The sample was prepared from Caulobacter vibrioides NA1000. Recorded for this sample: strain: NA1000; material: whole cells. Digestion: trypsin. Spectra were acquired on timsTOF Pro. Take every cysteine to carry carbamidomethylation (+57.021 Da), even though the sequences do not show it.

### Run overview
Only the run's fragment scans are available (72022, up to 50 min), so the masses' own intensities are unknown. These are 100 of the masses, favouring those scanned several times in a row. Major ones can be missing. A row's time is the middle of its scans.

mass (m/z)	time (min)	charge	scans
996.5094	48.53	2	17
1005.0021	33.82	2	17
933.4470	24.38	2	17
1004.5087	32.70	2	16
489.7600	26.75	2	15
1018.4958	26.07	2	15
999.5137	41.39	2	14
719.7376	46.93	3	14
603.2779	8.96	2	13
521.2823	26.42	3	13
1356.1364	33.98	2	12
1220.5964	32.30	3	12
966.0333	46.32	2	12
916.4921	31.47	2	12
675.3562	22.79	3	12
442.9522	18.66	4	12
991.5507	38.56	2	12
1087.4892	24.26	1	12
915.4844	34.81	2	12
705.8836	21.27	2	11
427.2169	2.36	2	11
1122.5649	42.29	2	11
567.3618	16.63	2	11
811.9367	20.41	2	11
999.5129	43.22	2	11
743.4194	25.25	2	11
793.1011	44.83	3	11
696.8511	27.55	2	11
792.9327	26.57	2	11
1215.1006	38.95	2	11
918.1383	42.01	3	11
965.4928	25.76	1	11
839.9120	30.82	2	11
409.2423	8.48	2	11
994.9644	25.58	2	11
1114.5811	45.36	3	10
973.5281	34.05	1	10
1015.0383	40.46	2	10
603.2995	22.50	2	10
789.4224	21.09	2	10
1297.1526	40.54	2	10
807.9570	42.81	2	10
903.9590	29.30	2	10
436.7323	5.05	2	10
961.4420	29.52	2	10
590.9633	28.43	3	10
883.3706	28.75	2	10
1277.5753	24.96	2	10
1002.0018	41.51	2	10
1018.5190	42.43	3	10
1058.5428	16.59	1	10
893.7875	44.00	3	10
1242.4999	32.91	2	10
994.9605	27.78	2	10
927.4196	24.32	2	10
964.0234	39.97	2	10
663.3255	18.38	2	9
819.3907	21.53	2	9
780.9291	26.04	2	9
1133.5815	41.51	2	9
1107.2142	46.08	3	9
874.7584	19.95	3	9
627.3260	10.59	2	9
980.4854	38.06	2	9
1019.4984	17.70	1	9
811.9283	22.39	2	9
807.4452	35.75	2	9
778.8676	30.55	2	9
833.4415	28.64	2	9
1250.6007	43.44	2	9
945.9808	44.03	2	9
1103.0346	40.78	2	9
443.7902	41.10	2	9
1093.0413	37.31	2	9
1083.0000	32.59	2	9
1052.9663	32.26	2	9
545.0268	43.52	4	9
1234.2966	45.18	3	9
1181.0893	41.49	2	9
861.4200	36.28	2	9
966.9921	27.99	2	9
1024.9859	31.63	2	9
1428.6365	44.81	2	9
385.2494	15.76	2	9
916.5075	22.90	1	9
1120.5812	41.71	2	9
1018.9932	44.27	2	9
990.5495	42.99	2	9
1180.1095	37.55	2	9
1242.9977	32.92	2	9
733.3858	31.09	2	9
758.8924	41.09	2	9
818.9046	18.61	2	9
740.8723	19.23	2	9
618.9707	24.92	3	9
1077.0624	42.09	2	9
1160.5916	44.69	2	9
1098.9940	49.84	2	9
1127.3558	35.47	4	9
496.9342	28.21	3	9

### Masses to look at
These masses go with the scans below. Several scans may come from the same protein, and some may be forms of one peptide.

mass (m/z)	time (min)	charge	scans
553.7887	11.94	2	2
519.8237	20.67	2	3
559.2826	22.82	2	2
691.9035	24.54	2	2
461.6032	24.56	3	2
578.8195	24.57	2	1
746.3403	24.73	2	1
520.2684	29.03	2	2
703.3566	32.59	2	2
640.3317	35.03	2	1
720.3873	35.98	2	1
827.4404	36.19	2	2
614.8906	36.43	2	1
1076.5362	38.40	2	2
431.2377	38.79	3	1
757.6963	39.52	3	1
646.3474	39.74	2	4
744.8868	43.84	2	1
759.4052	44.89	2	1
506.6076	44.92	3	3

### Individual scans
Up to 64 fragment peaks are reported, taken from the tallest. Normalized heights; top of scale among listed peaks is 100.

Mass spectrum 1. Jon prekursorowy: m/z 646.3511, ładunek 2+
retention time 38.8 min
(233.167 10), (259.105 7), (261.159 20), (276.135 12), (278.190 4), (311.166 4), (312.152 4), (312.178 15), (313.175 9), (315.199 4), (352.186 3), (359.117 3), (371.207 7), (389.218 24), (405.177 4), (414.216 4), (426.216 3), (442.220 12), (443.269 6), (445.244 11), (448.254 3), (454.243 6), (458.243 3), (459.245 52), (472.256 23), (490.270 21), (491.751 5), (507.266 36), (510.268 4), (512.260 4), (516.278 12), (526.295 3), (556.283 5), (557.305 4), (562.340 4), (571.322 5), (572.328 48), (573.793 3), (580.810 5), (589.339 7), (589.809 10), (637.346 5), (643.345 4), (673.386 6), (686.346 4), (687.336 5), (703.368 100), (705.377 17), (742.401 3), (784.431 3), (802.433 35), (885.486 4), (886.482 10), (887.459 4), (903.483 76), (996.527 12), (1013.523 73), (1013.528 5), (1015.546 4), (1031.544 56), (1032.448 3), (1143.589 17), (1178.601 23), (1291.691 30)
Explained peaks:
- 312.178: y2
- 459.245: y3
- 572.328: y4
- 703.368: y5
- 352.186: y5++
- 802.433: y6
- 903.483: y7
- 1031.544: y8
- 516.278: y8++
- 1178.601: y9
- 589.809: y9++
- 261.159: b2
- 389.218: b3
- 490.270: b4
- 589.339: b5
- 442.220: y3-NH3
- 686.346: y5-NH3
- 1013.528: y8-H2O
- 507.266: y8-H2O++
- 580.810: y9-H2O++
- 371.207: b3-H2O
- 472.256: b4-H2O
- 571.322: b5-H2O
- 233.167: a2
- 637.346: prec-H2O++
- 1291.691: prec
- 276.135: int. FQ
- 445.244: int. TVML
Peptide call: LFQTVMLFHR
Assignment confidence: almost certain
Alternatives: n/a
Protein: DUF2491 domain-containing protein (CCNA_02449, A0A0H3C9T3)

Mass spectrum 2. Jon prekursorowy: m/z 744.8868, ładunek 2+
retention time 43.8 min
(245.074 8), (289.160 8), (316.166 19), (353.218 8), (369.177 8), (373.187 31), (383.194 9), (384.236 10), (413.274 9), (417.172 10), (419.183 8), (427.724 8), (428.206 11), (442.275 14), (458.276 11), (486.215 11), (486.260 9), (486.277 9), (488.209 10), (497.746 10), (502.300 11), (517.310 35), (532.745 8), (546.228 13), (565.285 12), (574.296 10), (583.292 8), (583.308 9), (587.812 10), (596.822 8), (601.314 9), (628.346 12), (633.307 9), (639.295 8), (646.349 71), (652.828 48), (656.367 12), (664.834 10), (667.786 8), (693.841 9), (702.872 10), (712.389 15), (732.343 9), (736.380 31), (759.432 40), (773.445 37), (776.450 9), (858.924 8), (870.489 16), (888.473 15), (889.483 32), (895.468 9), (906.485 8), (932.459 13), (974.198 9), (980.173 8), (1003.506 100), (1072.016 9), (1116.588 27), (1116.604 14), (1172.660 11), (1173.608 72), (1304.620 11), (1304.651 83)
Explained peaks:
- 517.310: y4
- 646.349: y5
- 759.432: y6
- 888.473: y7
- 1003.506: y8
- 1116.588: y9
- 1173.608: y10
- 1304.651: y11
- 652.828: y11++
- 316.166: b3
- 373.187: b4
- 486.277: b5
- 628.346: y5-H2O
- 583.292: b6-H2O
- 458.276: a5
- 736.380: prec-NH3++
- 245.074: int. DE
Peptide call: LAMGLDELEQLTR
Assignment confidence: almost certain
Alternatives: n/a
Protein: Chemotaxis protein CheA (cheAI, A0A0H3C5E9)

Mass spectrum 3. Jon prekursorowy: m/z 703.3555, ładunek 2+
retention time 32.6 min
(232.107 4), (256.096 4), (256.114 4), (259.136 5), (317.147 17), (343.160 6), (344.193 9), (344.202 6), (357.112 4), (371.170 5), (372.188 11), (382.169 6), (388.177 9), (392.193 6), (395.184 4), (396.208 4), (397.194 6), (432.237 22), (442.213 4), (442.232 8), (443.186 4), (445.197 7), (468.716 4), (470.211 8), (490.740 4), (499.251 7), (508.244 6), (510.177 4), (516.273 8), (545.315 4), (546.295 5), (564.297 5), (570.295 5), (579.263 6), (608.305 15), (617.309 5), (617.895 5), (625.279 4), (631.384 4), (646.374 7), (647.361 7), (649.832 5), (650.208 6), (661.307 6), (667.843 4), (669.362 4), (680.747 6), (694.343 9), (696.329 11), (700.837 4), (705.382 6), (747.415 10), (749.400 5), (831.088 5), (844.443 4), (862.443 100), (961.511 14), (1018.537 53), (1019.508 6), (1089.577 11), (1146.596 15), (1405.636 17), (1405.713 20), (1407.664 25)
Explained peaks:
- 432.237: y3
- 545.315: y4
- 646.374: y5
- 747.415: y6
- 862.443: y7
- 961.511: y8
- 1018.537: y9
- 1089.577: y10
- 1146.596: y11
- 617.309: y12++
- 667.843: y13++
- 317.147: b4
- 388.177: b5
- 445.197: b6
- 844.443: y7-H2O
- 608.305: y12-H2O++
- 694.343: prec-H2O++
- 1405.713: prec
- 343.160: int. AGVD
Peptide call: ATSGAGVDTTIWAR
Assignment confidence: almost certain
Alternatives: n/a
Protein: Cytosolic protein (CCNA_01219, A0A0H3C6T2)

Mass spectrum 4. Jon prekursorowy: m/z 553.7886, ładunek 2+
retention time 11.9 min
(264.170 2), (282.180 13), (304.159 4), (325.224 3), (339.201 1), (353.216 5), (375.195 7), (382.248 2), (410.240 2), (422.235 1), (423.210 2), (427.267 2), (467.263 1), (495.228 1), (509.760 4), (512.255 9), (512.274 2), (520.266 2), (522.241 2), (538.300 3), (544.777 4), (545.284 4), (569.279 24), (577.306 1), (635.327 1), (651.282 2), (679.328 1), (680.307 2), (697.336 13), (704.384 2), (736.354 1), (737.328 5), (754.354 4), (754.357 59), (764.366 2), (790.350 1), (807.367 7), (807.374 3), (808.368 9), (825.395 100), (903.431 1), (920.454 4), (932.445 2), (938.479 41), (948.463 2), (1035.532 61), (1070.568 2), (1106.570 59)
Explained peaks:
- 304.159: y2
- 375.195: y3
- 512.255: y4
- 569.279: y5
- 697.336: y6
- 754.357: y7
- 825.395: y8
- 938.479: y9
- 1035.532: y10
- 282.180: b3
- 353.216: b4
- 410.240: b5
- 538.300: b6
- 932.445: b10
- 495.228: y4-NH3
- 679.328: y6-H2O
- 680.307: y6-NH3
- 736.354: y7-H2O
- 737.328: y7-NH3
- 807.374: y8-H2O
- 808.368: y8-NH3
- 509.760: y10-NH3++
- 264.170: b3-H2O
- 577.306: b7-H2O
- 325.224: a4
- 544.777: prec-H2O++
- 1106.570: prec
- 339.201: int. PIAG
- 467.263: int. PIAGQ
- 545.284: prec-H2O++ isotope
Peptide call: APIAGQGHAER
Assignment confidence: almost certain
Alternatives: n/a
Protein: Exopolyphosphatase (ppx1, A0A0H3C928)

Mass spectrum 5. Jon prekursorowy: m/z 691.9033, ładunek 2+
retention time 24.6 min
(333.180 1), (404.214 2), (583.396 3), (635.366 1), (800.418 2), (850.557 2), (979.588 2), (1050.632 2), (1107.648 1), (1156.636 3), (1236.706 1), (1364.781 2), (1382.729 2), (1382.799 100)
Explained peaks:
- 333.180: y3
- 404.214: y4
- 800.418: y8
- 1156.636: y11
- 635.366: y12++
- 583.396: b5
- 850.557: b8
- 979.588: b9
- 1050.632: b10
- 1107.648: b11
- 1236.706: b12
- 1382.799: prec
Peptide call: LIVTRPAVEAGEK
Assignment confidence: almost certain
Alternatives: n/a
Protein: PhoH-like protein (phoH, A0A0H3C556)

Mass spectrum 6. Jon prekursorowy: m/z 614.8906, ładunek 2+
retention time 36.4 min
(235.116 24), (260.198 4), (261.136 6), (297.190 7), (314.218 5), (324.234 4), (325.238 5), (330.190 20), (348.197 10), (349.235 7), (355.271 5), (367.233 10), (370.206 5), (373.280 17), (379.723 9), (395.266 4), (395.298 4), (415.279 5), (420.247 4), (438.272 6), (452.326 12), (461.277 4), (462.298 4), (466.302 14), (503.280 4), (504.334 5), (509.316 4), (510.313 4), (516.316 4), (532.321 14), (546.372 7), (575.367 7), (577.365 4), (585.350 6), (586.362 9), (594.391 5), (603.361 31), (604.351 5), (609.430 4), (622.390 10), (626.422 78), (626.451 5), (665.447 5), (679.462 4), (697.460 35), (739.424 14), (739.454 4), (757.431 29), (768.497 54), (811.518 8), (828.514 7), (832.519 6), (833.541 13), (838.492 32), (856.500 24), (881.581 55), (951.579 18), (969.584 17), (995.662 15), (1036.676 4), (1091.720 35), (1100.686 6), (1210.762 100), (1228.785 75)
Explained peaks:
- 260.198: y2
- 373.280: y3
- 626.422: y6
- 697.460: y7
- 349.235: y7++
- 768.497: y8
- 881.581: y9
- 1091.720: y11
- 546.372: y11++
- 235.116: b2
- 348.197: b3
- 532.321: b5
- 603.361: b6
- 757.431: b8
- 856.500: b9
- 969.584: b10
- 355.271: y3-H2O
- 330.190: b3-H2O
- 585.350: b6-H2O
- 739.424: b8-H2O
- 838.492: b9-H2O
- 951.579: b10-H2O
- 575.367: a6
- 828.514: a9
- 367.233: int. PGVL
- 395.266: int. PILA
- 466.302: int. PILAA
Peptide call: HPILAAPGVLLK
Assignment confidence: almost certain
Alternatives: n/a
Protein: Cytosolic protein (CCNA_01219, A0A0H3C6T2)

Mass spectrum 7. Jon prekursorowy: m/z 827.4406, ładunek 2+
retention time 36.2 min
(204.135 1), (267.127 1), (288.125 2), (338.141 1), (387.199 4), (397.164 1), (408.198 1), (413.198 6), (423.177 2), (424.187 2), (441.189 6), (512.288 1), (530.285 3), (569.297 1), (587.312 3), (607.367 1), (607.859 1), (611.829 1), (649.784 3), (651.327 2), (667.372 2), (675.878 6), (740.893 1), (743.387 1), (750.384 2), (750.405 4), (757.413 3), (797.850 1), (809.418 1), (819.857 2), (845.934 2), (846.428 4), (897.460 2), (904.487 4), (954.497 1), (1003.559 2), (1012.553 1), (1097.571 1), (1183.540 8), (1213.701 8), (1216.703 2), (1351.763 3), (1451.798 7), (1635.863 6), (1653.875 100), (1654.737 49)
Explained peaks:
- 204.135: y2
- 530.285: y6
- 587.312: y7
- 757.413: y9
- 904.487: y10
- 1003.559: y11
- 1213.701: y13
- 675.878: y14++
- 1451.798: y15
- 441.189: b4
- 651.327: b6
- 750.405: b7
- 897.460: b8
- 954.497: b9
- 512.288: y6-H2O
- 569.297: y7-H2O
- 667.372: y14-NH3++
- 423.177: b4-H2O
- 413.198: a4
- 1653.875: prec
Peptide call: MATHPLVFGLGPAGTGK
Assignment confidence: almost certain
Alternatives: n/a
Protein: PhoH-like protein (phoH, A0A0H3C556)

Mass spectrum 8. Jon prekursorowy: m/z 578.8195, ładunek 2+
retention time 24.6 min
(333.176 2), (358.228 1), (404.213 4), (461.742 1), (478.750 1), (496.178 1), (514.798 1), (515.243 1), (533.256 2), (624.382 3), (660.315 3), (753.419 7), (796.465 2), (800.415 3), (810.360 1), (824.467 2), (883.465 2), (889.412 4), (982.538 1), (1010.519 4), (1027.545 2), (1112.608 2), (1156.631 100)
Relative to scan 5, the neutral mass is about 226.17 Da lighter. Recurring here: that scan's y3, y4 and y8. Shifted by that mass: that scan's b8 to 624.382 (b6 here), b9 to 753.419 (b7 here), b10 to 824.467 (b8 here), b12 to 1010.519 (b10 here).
Explained peaks:
- 333.176: y3
- 404.213: y4
- 533.256: y5
- 800.415: y8
- 624.382: b6
- 753.419: b7
- 824.467: b8
- 1010.519: b10
- 515.243: y5-H2O
- 796.465: a8
- 1156.631: prec
Peptide call: VTRPAVEAGEK
Assignment confidence: almost certain
Alternatives: n/a
Protein: PhoH-like protein (phoH, A0A0H3C556)

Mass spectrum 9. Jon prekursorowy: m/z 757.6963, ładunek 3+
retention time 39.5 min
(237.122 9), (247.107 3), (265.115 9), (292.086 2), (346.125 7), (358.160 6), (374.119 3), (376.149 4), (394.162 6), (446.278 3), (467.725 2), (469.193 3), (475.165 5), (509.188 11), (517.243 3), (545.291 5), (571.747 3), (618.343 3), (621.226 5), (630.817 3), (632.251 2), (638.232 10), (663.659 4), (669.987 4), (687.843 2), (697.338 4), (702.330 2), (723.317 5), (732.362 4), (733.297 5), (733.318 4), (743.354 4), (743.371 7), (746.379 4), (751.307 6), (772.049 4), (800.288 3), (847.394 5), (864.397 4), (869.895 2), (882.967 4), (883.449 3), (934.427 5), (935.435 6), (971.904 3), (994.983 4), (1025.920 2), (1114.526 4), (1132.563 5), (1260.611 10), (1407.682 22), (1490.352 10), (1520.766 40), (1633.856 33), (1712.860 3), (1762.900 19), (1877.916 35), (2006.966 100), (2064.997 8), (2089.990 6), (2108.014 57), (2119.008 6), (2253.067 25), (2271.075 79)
Explained peaks:
- 732.362: y6
- 847.394: y7
- 934.427: y8
- 517.243: y9++
- 1132.563: y10
- 1260.611: y11
- 630.817: y11++
- 1407.682: y12
- 1520.766: y13
- 1633.856: y14
- 1762.900: y15
- 1877.916: y16
- 2006.966: y17
- 2108.014: y18
- 265.115: b2
- 394.162: b3
- 509.188: b4
- 638.232: b5
- 751.307: b6
- 864.397: b7
- 994.983: y17-H2O++
- 2089.990: y18-H2O
- 247.107: b2-H2O
- 376.149: b3-H2O
- 733.297: b6-H2O
- 237.122: a2
- 723.317: a6
- 2271.075: prec
- 346.125: int. TED
- 358.160: int. DEI
- 374.119: int. EDE
- 475.165: int. TEDE
- 935.435: y8 isotope
Peptide call: YTEDEILFQVVSDDREGQK
Assignment confidence: almost certain
Alternatives: n/a
Protein: DUF2491 domain-containing protein (CCNA_02449, A0A0H3C9T3)

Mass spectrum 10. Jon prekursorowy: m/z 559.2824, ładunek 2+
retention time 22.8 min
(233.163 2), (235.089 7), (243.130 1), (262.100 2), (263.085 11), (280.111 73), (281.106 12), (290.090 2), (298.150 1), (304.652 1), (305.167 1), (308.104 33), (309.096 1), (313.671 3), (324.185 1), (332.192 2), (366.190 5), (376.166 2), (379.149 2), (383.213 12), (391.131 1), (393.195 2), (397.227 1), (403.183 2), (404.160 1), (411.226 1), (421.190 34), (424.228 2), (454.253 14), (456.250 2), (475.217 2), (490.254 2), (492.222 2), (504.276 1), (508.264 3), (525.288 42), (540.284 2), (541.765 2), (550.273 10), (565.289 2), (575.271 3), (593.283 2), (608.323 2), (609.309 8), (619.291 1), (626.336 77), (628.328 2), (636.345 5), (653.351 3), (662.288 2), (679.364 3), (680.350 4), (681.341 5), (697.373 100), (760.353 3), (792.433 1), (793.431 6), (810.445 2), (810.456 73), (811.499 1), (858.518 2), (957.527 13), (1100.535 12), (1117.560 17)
Explained peaks:
- 383.213: y3
- 454.253: y4
- 525.288: y5
- 626.336: y6
- 313.671: y6++
- 697.373: y7
- 810.456: y8
- 957.527: y9
- 308.104: b2
- 421.190: b3
- 492.222: b4
- 593.283: b5
- 366.190: y3-NH3
- 508.264: y5-NH3
- 608.323: y6-H2O
- 609.309: y6-NH3
- 679.364: y7-H2O
- 680.350: y7-NH3
- 793.431: y8-NH3
- 290.090: b2-H2O
- 403.183: b3-H2O
- 575.271: b5-H2O
- 280.111: a2
- 393.195: a3
- 550.273: prec-H2O++
- 1117.560: prec
Peptide call: CFLATAAHAR
Assignment confidence: almost certain
Alternatives: n/a
Protein: Exopolyphosphatase (ppx1, A0A0H3C928)

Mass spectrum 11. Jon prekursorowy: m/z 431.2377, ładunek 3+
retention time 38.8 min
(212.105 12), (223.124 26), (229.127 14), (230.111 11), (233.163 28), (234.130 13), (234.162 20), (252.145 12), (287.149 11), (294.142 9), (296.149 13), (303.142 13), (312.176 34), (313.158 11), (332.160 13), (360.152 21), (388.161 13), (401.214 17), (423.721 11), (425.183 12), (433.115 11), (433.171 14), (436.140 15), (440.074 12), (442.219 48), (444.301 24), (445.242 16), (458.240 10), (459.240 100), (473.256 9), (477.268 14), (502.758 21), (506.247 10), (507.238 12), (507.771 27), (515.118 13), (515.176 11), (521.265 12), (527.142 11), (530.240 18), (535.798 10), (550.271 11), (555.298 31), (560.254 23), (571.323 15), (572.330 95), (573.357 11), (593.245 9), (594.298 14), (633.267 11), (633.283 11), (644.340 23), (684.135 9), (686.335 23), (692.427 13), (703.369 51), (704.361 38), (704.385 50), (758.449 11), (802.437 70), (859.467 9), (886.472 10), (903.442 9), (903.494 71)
Same neutral mass as scan 1, in a different charge state and at about the same time. Recurring here: that scan's y2, y3, y4, y5, y6 and y7.
Explained peaks:
- 312.176: y2
- 459.240: y3
- 572.330: y4
- 703.369: y5
- 802.437: y6
- 903.494: y7
- 442.219: y3-NH3
- 555.298: y4-NH3
- 686.335: y5-NH3
- 886.472: y7-NH3
- 507.771: y8-NH3++
- 571.323: b5-H2O
- 233.163: a2
- 230.111: int. QT
- 332.160: int. TVM
Peptide call: LFQTVMLFHR
Assignment confidence: almost certain
Alternatives: n/a
Protein: DUF2491 domain-containing protein (CCNA_02449, A0A0H3C9T3)

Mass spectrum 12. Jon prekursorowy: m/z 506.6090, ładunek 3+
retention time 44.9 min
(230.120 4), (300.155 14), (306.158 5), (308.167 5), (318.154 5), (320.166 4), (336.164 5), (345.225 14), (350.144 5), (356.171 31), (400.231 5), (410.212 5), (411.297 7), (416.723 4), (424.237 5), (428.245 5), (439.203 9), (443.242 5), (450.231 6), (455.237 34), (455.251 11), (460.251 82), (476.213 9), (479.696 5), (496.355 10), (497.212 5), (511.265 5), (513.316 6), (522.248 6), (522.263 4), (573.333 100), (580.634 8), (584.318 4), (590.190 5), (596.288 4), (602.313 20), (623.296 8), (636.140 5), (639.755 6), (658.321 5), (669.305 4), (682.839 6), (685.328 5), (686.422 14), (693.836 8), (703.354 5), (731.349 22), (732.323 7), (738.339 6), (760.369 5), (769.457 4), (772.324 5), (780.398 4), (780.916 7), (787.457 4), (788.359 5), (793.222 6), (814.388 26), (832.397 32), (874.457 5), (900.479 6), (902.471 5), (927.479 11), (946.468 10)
Explained peaks:
- 345.225: y3
- 460.251: y4
- 573.333: y5
- 686.422: y6
- 787.457: y7
- 356.171: b3
- 455.237: b4
- 602.313: b5
- 731.349: b6
- 832.397: b7
- 769.457: y7-H2O
- 814.388: b7-H2O
- 927.479: b8-H2O
- 703.354: a6
- 300.155: int. LDA
Peptide call: FAHVFETLLDAVR
Assignment confidence: almost certain
Alternatives: n/a
Protein: Chemotaxis protein CheA (cheAI, A0A0H3C5E9)

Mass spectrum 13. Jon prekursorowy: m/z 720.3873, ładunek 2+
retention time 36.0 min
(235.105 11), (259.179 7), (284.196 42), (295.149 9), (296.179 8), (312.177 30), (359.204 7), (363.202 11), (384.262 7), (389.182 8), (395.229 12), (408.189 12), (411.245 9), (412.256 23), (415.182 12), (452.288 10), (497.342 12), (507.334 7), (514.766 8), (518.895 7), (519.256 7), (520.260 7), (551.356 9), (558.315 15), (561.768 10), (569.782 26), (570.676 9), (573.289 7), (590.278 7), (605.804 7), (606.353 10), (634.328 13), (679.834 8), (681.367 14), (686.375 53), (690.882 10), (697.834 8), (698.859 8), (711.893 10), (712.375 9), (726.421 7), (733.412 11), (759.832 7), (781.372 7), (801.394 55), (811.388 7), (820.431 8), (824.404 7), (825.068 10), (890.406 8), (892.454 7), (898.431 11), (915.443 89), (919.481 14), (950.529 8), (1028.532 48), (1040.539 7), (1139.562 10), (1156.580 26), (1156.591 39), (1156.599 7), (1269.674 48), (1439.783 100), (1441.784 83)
Explained peaks:
- 312.177: y2
- 411.245: y3
- 558.315: y4
- 686.375: y6
- 801.394: y7
- 915.443: y8
- 1028.532: y9
- 514.766: y9++
- 1156.591: y10
- 1269.674: y11
- 284.196: b3
- 412.256: b4
- 295.149: y2-NH3
- 898.431: y8-NH3
- 1139.562: y10-NH3
- 569.782: y10-H2O++
- 395.229: b4-NH3
- 507.334: b5-H2O
- 384.262: a4
- 1439.783: prec
Peptide call: GLIQLNDGAFVHR
Assignment confidence: almost certain
Alternatives: n/a
Protein: DUF2491 domain-containing protein (CCNA_02449, A0A0H3C9T3)

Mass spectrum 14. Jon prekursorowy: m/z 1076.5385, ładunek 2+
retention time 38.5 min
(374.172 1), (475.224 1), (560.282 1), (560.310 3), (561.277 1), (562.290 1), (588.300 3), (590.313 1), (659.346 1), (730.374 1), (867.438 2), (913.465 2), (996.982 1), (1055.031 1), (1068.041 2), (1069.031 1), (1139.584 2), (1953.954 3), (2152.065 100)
Explained peaks:
- 560.282: y6
- 659.346: y7
- 730.374: y8
- 867.438: y9
- 1953.954: y19
- 475.224: b4
- 588.300: b5
- 2152.065: prec
Peptide call: TPEFLPLSDDAVHAVSGPSGR
Assignment confidence: highly likely
Alternatives: n/a
Protein: PhoH-like protein (phoH, A0A0H3C556)

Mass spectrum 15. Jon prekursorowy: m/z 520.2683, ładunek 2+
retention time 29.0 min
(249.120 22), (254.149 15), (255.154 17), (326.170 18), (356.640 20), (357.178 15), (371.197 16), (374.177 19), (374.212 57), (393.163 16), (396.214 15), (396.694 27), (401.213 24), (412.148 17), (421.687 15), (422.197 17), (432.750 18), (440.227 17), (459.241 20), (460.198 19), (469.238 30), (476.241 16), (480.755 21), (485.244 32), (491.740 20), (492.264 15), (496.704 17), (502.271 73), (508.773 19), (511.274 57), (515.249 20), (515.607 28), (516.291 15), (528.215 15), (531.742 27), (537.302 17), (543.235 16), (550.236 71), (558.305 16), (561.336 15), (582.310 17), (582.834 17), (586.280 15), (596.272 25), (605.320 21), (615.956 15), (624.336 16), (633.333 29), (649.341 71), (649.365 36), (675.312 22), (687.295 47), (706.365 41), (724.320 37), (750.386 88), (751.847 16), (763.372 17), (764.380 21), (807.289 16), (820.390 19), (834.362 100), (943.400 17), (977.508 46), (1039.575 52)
Explained peaks:
- 374.212: y4
- 502.271: y5
- 649.341: y6
- 750.386: y7
- 485.244: y5-NH3
- 440.227: y8-H2O++
- 476.241: y9-NH3++
- 511.274: prec-H2O++
Peptide call: AAFTFQGAAR
Assignment confidence: highly likely
Alternatives: n/a
Protein: Cytosolic protein (CCNA_01219, A0A0H3C6T2)

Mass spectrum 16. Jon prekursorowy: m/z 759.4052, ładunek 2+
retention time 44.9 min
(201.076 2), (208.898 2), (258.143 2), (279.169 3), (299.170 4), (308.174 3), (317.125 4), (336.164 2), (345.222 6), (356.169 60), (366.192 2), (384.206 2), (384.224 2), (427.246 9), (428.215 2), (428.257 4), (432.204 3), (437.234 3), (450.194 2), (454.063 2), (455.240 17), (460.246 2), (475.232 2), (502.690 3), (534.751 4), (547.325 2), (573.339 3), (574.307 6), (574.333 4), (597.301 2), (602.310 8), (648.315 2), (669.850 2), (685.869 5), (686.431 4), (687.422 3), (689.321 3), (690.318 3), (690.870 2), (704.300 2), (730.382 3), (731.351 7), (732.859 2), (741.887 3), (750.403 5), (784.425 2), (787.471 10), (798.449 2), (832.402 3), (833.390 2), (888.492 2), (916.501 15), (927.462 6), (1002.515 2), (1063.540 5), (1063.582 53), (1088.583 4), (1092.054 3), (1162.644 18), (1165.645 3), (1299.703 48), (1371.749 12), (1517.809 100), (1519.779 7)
Same neutral mass as scan 12, in a different charge state and at about the same time. Recurring here: that scan's b5, b6, b7, y3, y4, y5, y6 and y7.
Explained peaks:
- 345.222: y3
- 460.246: y4
- 573.339: y5
- 686.431: y6
- 787.471: y7
- 916.501: y8
- 1063.582: y9
- 1162.644: y10
- 1299.703: y11
- 685.869: y12++
- 356.169: b3
- 455.240: b4
- 602.310: b5
- 731.351: b6
- 832.402: b7
- 437.234: b4-H2O
- 927.462: b8-H2O
- 427.246: a4
- 750.403: prec-H2O++
- 1517.809: prec
- 308.174: int. AHV
- 384.206: int. HVF
Peptide call: FAHVFETLLDAVR
Assignment confidence: almost certain
Alternatives: n/a
Protein: Chemotaxis protein CheA (cheAI, A0A0H3C5E9)

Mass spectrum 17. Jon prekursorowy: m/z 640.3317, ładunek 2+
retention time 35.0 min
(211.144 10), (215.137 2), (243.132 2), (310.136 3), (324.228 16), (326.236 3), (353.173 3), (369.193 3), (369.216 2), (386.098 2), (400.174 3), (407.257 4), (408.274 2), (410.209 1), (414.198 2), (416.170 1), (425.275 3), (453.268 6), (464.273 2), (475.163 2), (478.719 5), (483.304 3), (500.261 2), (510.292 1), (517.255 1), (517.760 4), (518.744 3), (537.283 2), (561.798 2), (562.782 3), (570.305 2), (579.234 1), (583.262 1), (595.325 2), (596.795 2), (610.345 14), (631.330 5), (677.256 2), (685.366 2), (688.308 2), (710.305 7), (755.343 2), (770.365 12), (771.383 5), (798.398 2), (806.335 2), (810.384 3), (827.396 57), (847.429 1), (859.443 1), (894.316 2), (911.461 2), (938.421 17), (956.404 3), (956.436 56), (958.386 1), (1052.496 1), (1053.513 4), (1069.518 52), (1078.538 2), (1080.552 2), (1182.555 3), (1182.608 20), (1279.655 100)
Explained peaks:
- 369.193: y3
- 610.345: y6
- 770.365: y7
- 827.396: y8
- 414.198: y8++
- 956.436: y9
- 478.719: y9++
- 1069.518: y10
- 1182.608: y11
- 211.144: b2
- 324.228: b3
- 453.268: b4
- 510.292: b5
- 911.461: b9
- 464.273: y4-H2O
- 810.384: y8-NH3
- 938.421: y9-H2O
- 1052.496: y10-NH3
- 425.275: a4
- 631.330: prec-H2O++
- 1279.655: prec
- 215.137: int. IE-CO
- 243.132: int. IE
Peptide call: PLIEGCGALGHR
Assignment confidence: almost certain
Alternatives: n/a
Protein: Exopolyphosphatase (ppx1, A0A0H3C928)

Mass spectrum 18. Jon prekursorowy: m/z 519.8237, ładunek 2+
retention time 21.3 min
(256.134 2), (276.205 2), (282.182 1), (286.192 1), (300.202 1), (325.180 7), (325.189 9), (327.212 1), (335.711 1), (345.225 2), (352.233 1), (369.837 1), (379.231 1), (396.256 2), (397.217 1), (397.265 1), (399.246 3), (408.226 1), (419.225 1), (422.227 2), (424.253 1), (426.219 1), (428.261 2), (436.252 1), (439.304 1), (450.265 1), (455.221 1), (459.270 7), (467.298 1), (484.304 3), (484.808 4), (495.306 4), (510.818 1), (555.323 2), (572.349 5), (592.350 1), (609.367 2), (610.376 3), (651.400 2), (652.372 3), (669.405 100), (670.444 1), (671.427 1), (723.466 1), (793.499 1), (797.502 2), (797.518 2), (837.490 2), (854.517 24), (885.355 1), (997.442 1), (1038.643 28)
Explained peaks:
- 345.225: y3
- 459.270: y4
- 572.349: y5
- 669.405: y6
- 797.502: y7
- 399.246: y7++
- 854.517: y8
- 484.304: y9++
- 467.298: b5
- 793.499: b8
- 327.212: y3-H2O
- 555.323: y5-NH3
- 652.372: y6-NH3
- 837.490: y8-NH3
- 352.233: b4-H2O
- 450.265: b5-NH3
- 282.182: b6-NH3++
- 424.253: b9-NH3++
- 439.304: a5
- 510.818: prec-H2O++
- 1038.643: prec
- 325.189: int. PLN
Peptide call: ALGKPLNVAR
Assignment confidence: almost certain
Alternatives: n/a
Protein: Cytosolic protein (CCNA_01219, A0A0H3C6T2)

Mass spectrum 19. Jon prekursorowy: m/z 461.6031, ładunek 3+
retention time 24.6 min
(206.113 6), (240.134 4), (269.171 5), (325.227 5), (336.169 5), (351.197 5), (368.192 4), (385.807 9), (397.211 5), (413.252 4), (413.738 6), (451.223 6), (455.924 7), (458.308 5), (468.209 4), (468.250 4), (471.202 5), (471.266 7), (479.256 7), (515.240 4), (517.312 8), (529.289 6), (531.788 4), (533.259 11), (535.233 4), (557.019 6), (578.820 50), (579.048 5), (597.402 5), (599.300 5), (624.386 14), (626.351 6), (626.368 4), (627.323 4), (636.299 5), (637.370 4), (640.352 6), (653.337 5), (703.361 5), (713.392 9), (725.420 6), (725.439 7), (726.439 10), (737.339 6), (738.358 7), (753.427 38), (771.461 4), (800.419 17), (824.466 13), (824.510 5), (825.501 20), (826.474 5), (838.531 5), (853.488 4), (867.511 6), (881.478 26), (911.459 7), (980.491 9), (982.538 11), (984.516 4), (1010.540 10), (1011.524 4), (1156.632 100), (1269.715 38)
Explained peaks:
- 533.259: y5
- 703.361: y7
- 800.419: y8
- 529.289: y10++
- 1156.632: y11
- 578.820: y11++
- 1269.715: y12
- 515.240: y5-H2O
- 626.351: y12-H2O++
- 517.312: b10-NH3++
- 455.924: prec-NH3+++
- 397.211: int. PAVE
Peptide call: LIVTRPAVEAGEK
Assignment confidence: almost certain
Alternatives: n/a
Protein: PhoH-like protein (phoH, A0A0H3C556)

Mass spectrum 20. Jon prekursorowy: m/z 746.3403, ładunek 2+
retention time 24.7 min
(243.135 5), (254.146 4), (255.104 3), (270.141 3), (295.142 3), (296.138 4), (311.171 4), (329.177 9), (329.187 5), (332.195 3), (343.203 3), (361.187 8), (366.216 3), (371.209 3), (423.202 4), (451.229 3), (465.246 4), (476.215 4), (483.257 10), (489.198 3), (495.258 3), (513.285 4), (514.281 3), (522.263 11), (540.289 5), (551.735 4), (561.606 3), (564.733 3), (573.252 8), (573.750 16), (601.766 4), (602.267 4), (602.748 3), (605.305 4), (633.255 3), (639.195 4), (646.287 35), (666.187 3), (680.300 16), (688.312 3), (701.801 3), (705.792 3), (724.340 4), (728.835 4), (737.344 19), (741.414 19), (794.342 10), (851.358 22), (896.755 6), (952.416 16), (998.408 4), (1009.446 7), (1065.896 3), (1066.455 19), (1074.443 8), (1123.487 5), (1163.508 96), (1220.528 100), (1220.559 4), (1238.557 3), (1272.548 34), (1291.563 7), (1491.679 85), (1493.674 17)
Explained peaks:
- 361.187: y3
- 476.215: y4
- 680.300: y6
- 794.342: y7
- 851.358: y8
- 952.416: y9
- 1009.446: y10
- 1066.455: y11
- 1163.508: y12
- 1220.528: y13
- 1291.563: y14
- 646.287: y14++
- 329.177: b4
- 483.257: b6
- 573.252: y12-H2O++
- 573.750: y12-NH3++
- 601.766: y13-H2O++
- 254.146: b3-H2O
- 311.171: b4-H2O
- 465.246: b6-H2O
- 522.263: b7-H2O
- 737.344: prec-H2O++
- 1491.679: prec
- 602.267: y13-H2O++ isotope
Peptide call: SLAGPGGTGNGFDGER
Assignment confidence: almost certain
Alternatives: n/a
Protein: Exopolyphosphatase (ppx1, A0A0H3C928)

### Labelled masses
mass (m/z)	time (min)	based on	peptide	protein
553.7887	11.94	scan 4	APIAGQGHAER	ppx1
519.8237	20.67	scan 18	ALGKPLNVAR	Cytosolic protein (A0A0H3C6T2)
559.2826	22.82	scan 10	CFLATAAHAR	ppx1
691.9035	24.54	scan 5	LIVTRPAVEAGEK	phoH
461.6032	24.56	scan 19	LIVTRPAVEAGEK	phoH
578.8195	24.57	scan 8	VTRPAVEAGEK	phoH
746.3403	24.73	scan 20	SLAGPGGTGNGFDGER	ppx1
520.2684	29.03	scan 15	AAFTFQGAAR	Cytosolic protein (A0A0H3C6T2)
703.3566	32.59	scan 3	ATSGAGVDTTIWAR	Cytosolic protein (A0A0H3C6T2)
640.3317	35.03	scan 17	PLIEGCGALGHR	ppx1
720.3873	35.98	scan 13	GLIQLNDGAFVHR	DUF2491 domain-containing protein (A0A0H3C9T3)
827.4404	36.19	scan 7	MATHPLVFGLGPAGTGK	phoH
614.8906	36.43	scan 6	HPILAAPGVLLK	Cytosolic protein (A0A0H3C6T2)
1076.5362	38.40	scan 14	TPEFLPLSDDAVHAVSGPSGR	phoH
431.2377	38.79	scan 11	LFQTVMLFHR	DUF2491 domain-containing protein (A0A0H3C9T3)
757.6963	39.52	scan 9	YTEDEILFQVVSDDREGQK	DUF2491 domain-containing protein (A0A0H3C9T3)
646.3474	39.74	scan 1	LFQTVMLFHR	DUF2491 domain-containing protein (A0A0H3C9T3)
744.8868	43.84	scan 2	LAMGLDELEQLTR	cheAI
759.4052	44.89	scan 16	FAHVFETLLDAVR	cheAI
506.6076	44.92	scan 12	FAHVFETLLDAVR	cheAI

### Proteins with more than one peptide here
- Scans 1, 9, 11 and 13: 3 peptides of DUF2491 domain-containing protein (CCNA_02449, A0A0H3C9T3). These scans cover residues 60-72, 74-92 and 167-176 of its 217 residues.
- Scans 2, 12 and 16: 2 peptides of Chemotaxis protein CheA (cheAI, A0A0H3C5E9). These scans cover residues 64-76 and 401-413 of its 762 residues.
- Scans 3, 6, 15 and 18: 4 peptides of Cytosolic protein (CCNA_01219, A0A0H3C6T2). These scans cover residues 105-118, 228-237, 241-250 and 273-284 of its 293 residues.
- Scans 4, 10, 17 and 20: 4 peptides of Exopolyphosphatase (ppx1, A0A0H3C928). These scans cover residues 166-181, 310-321 and 384-404 of its 499 residues.
- Scans 5, 7, 8, 14 and 19: 4 peptides of PhoH-like protein (phoH, A0A0H3C556). These scans cover residues 4-24, 116-132 and 152-164 of its 314 residues.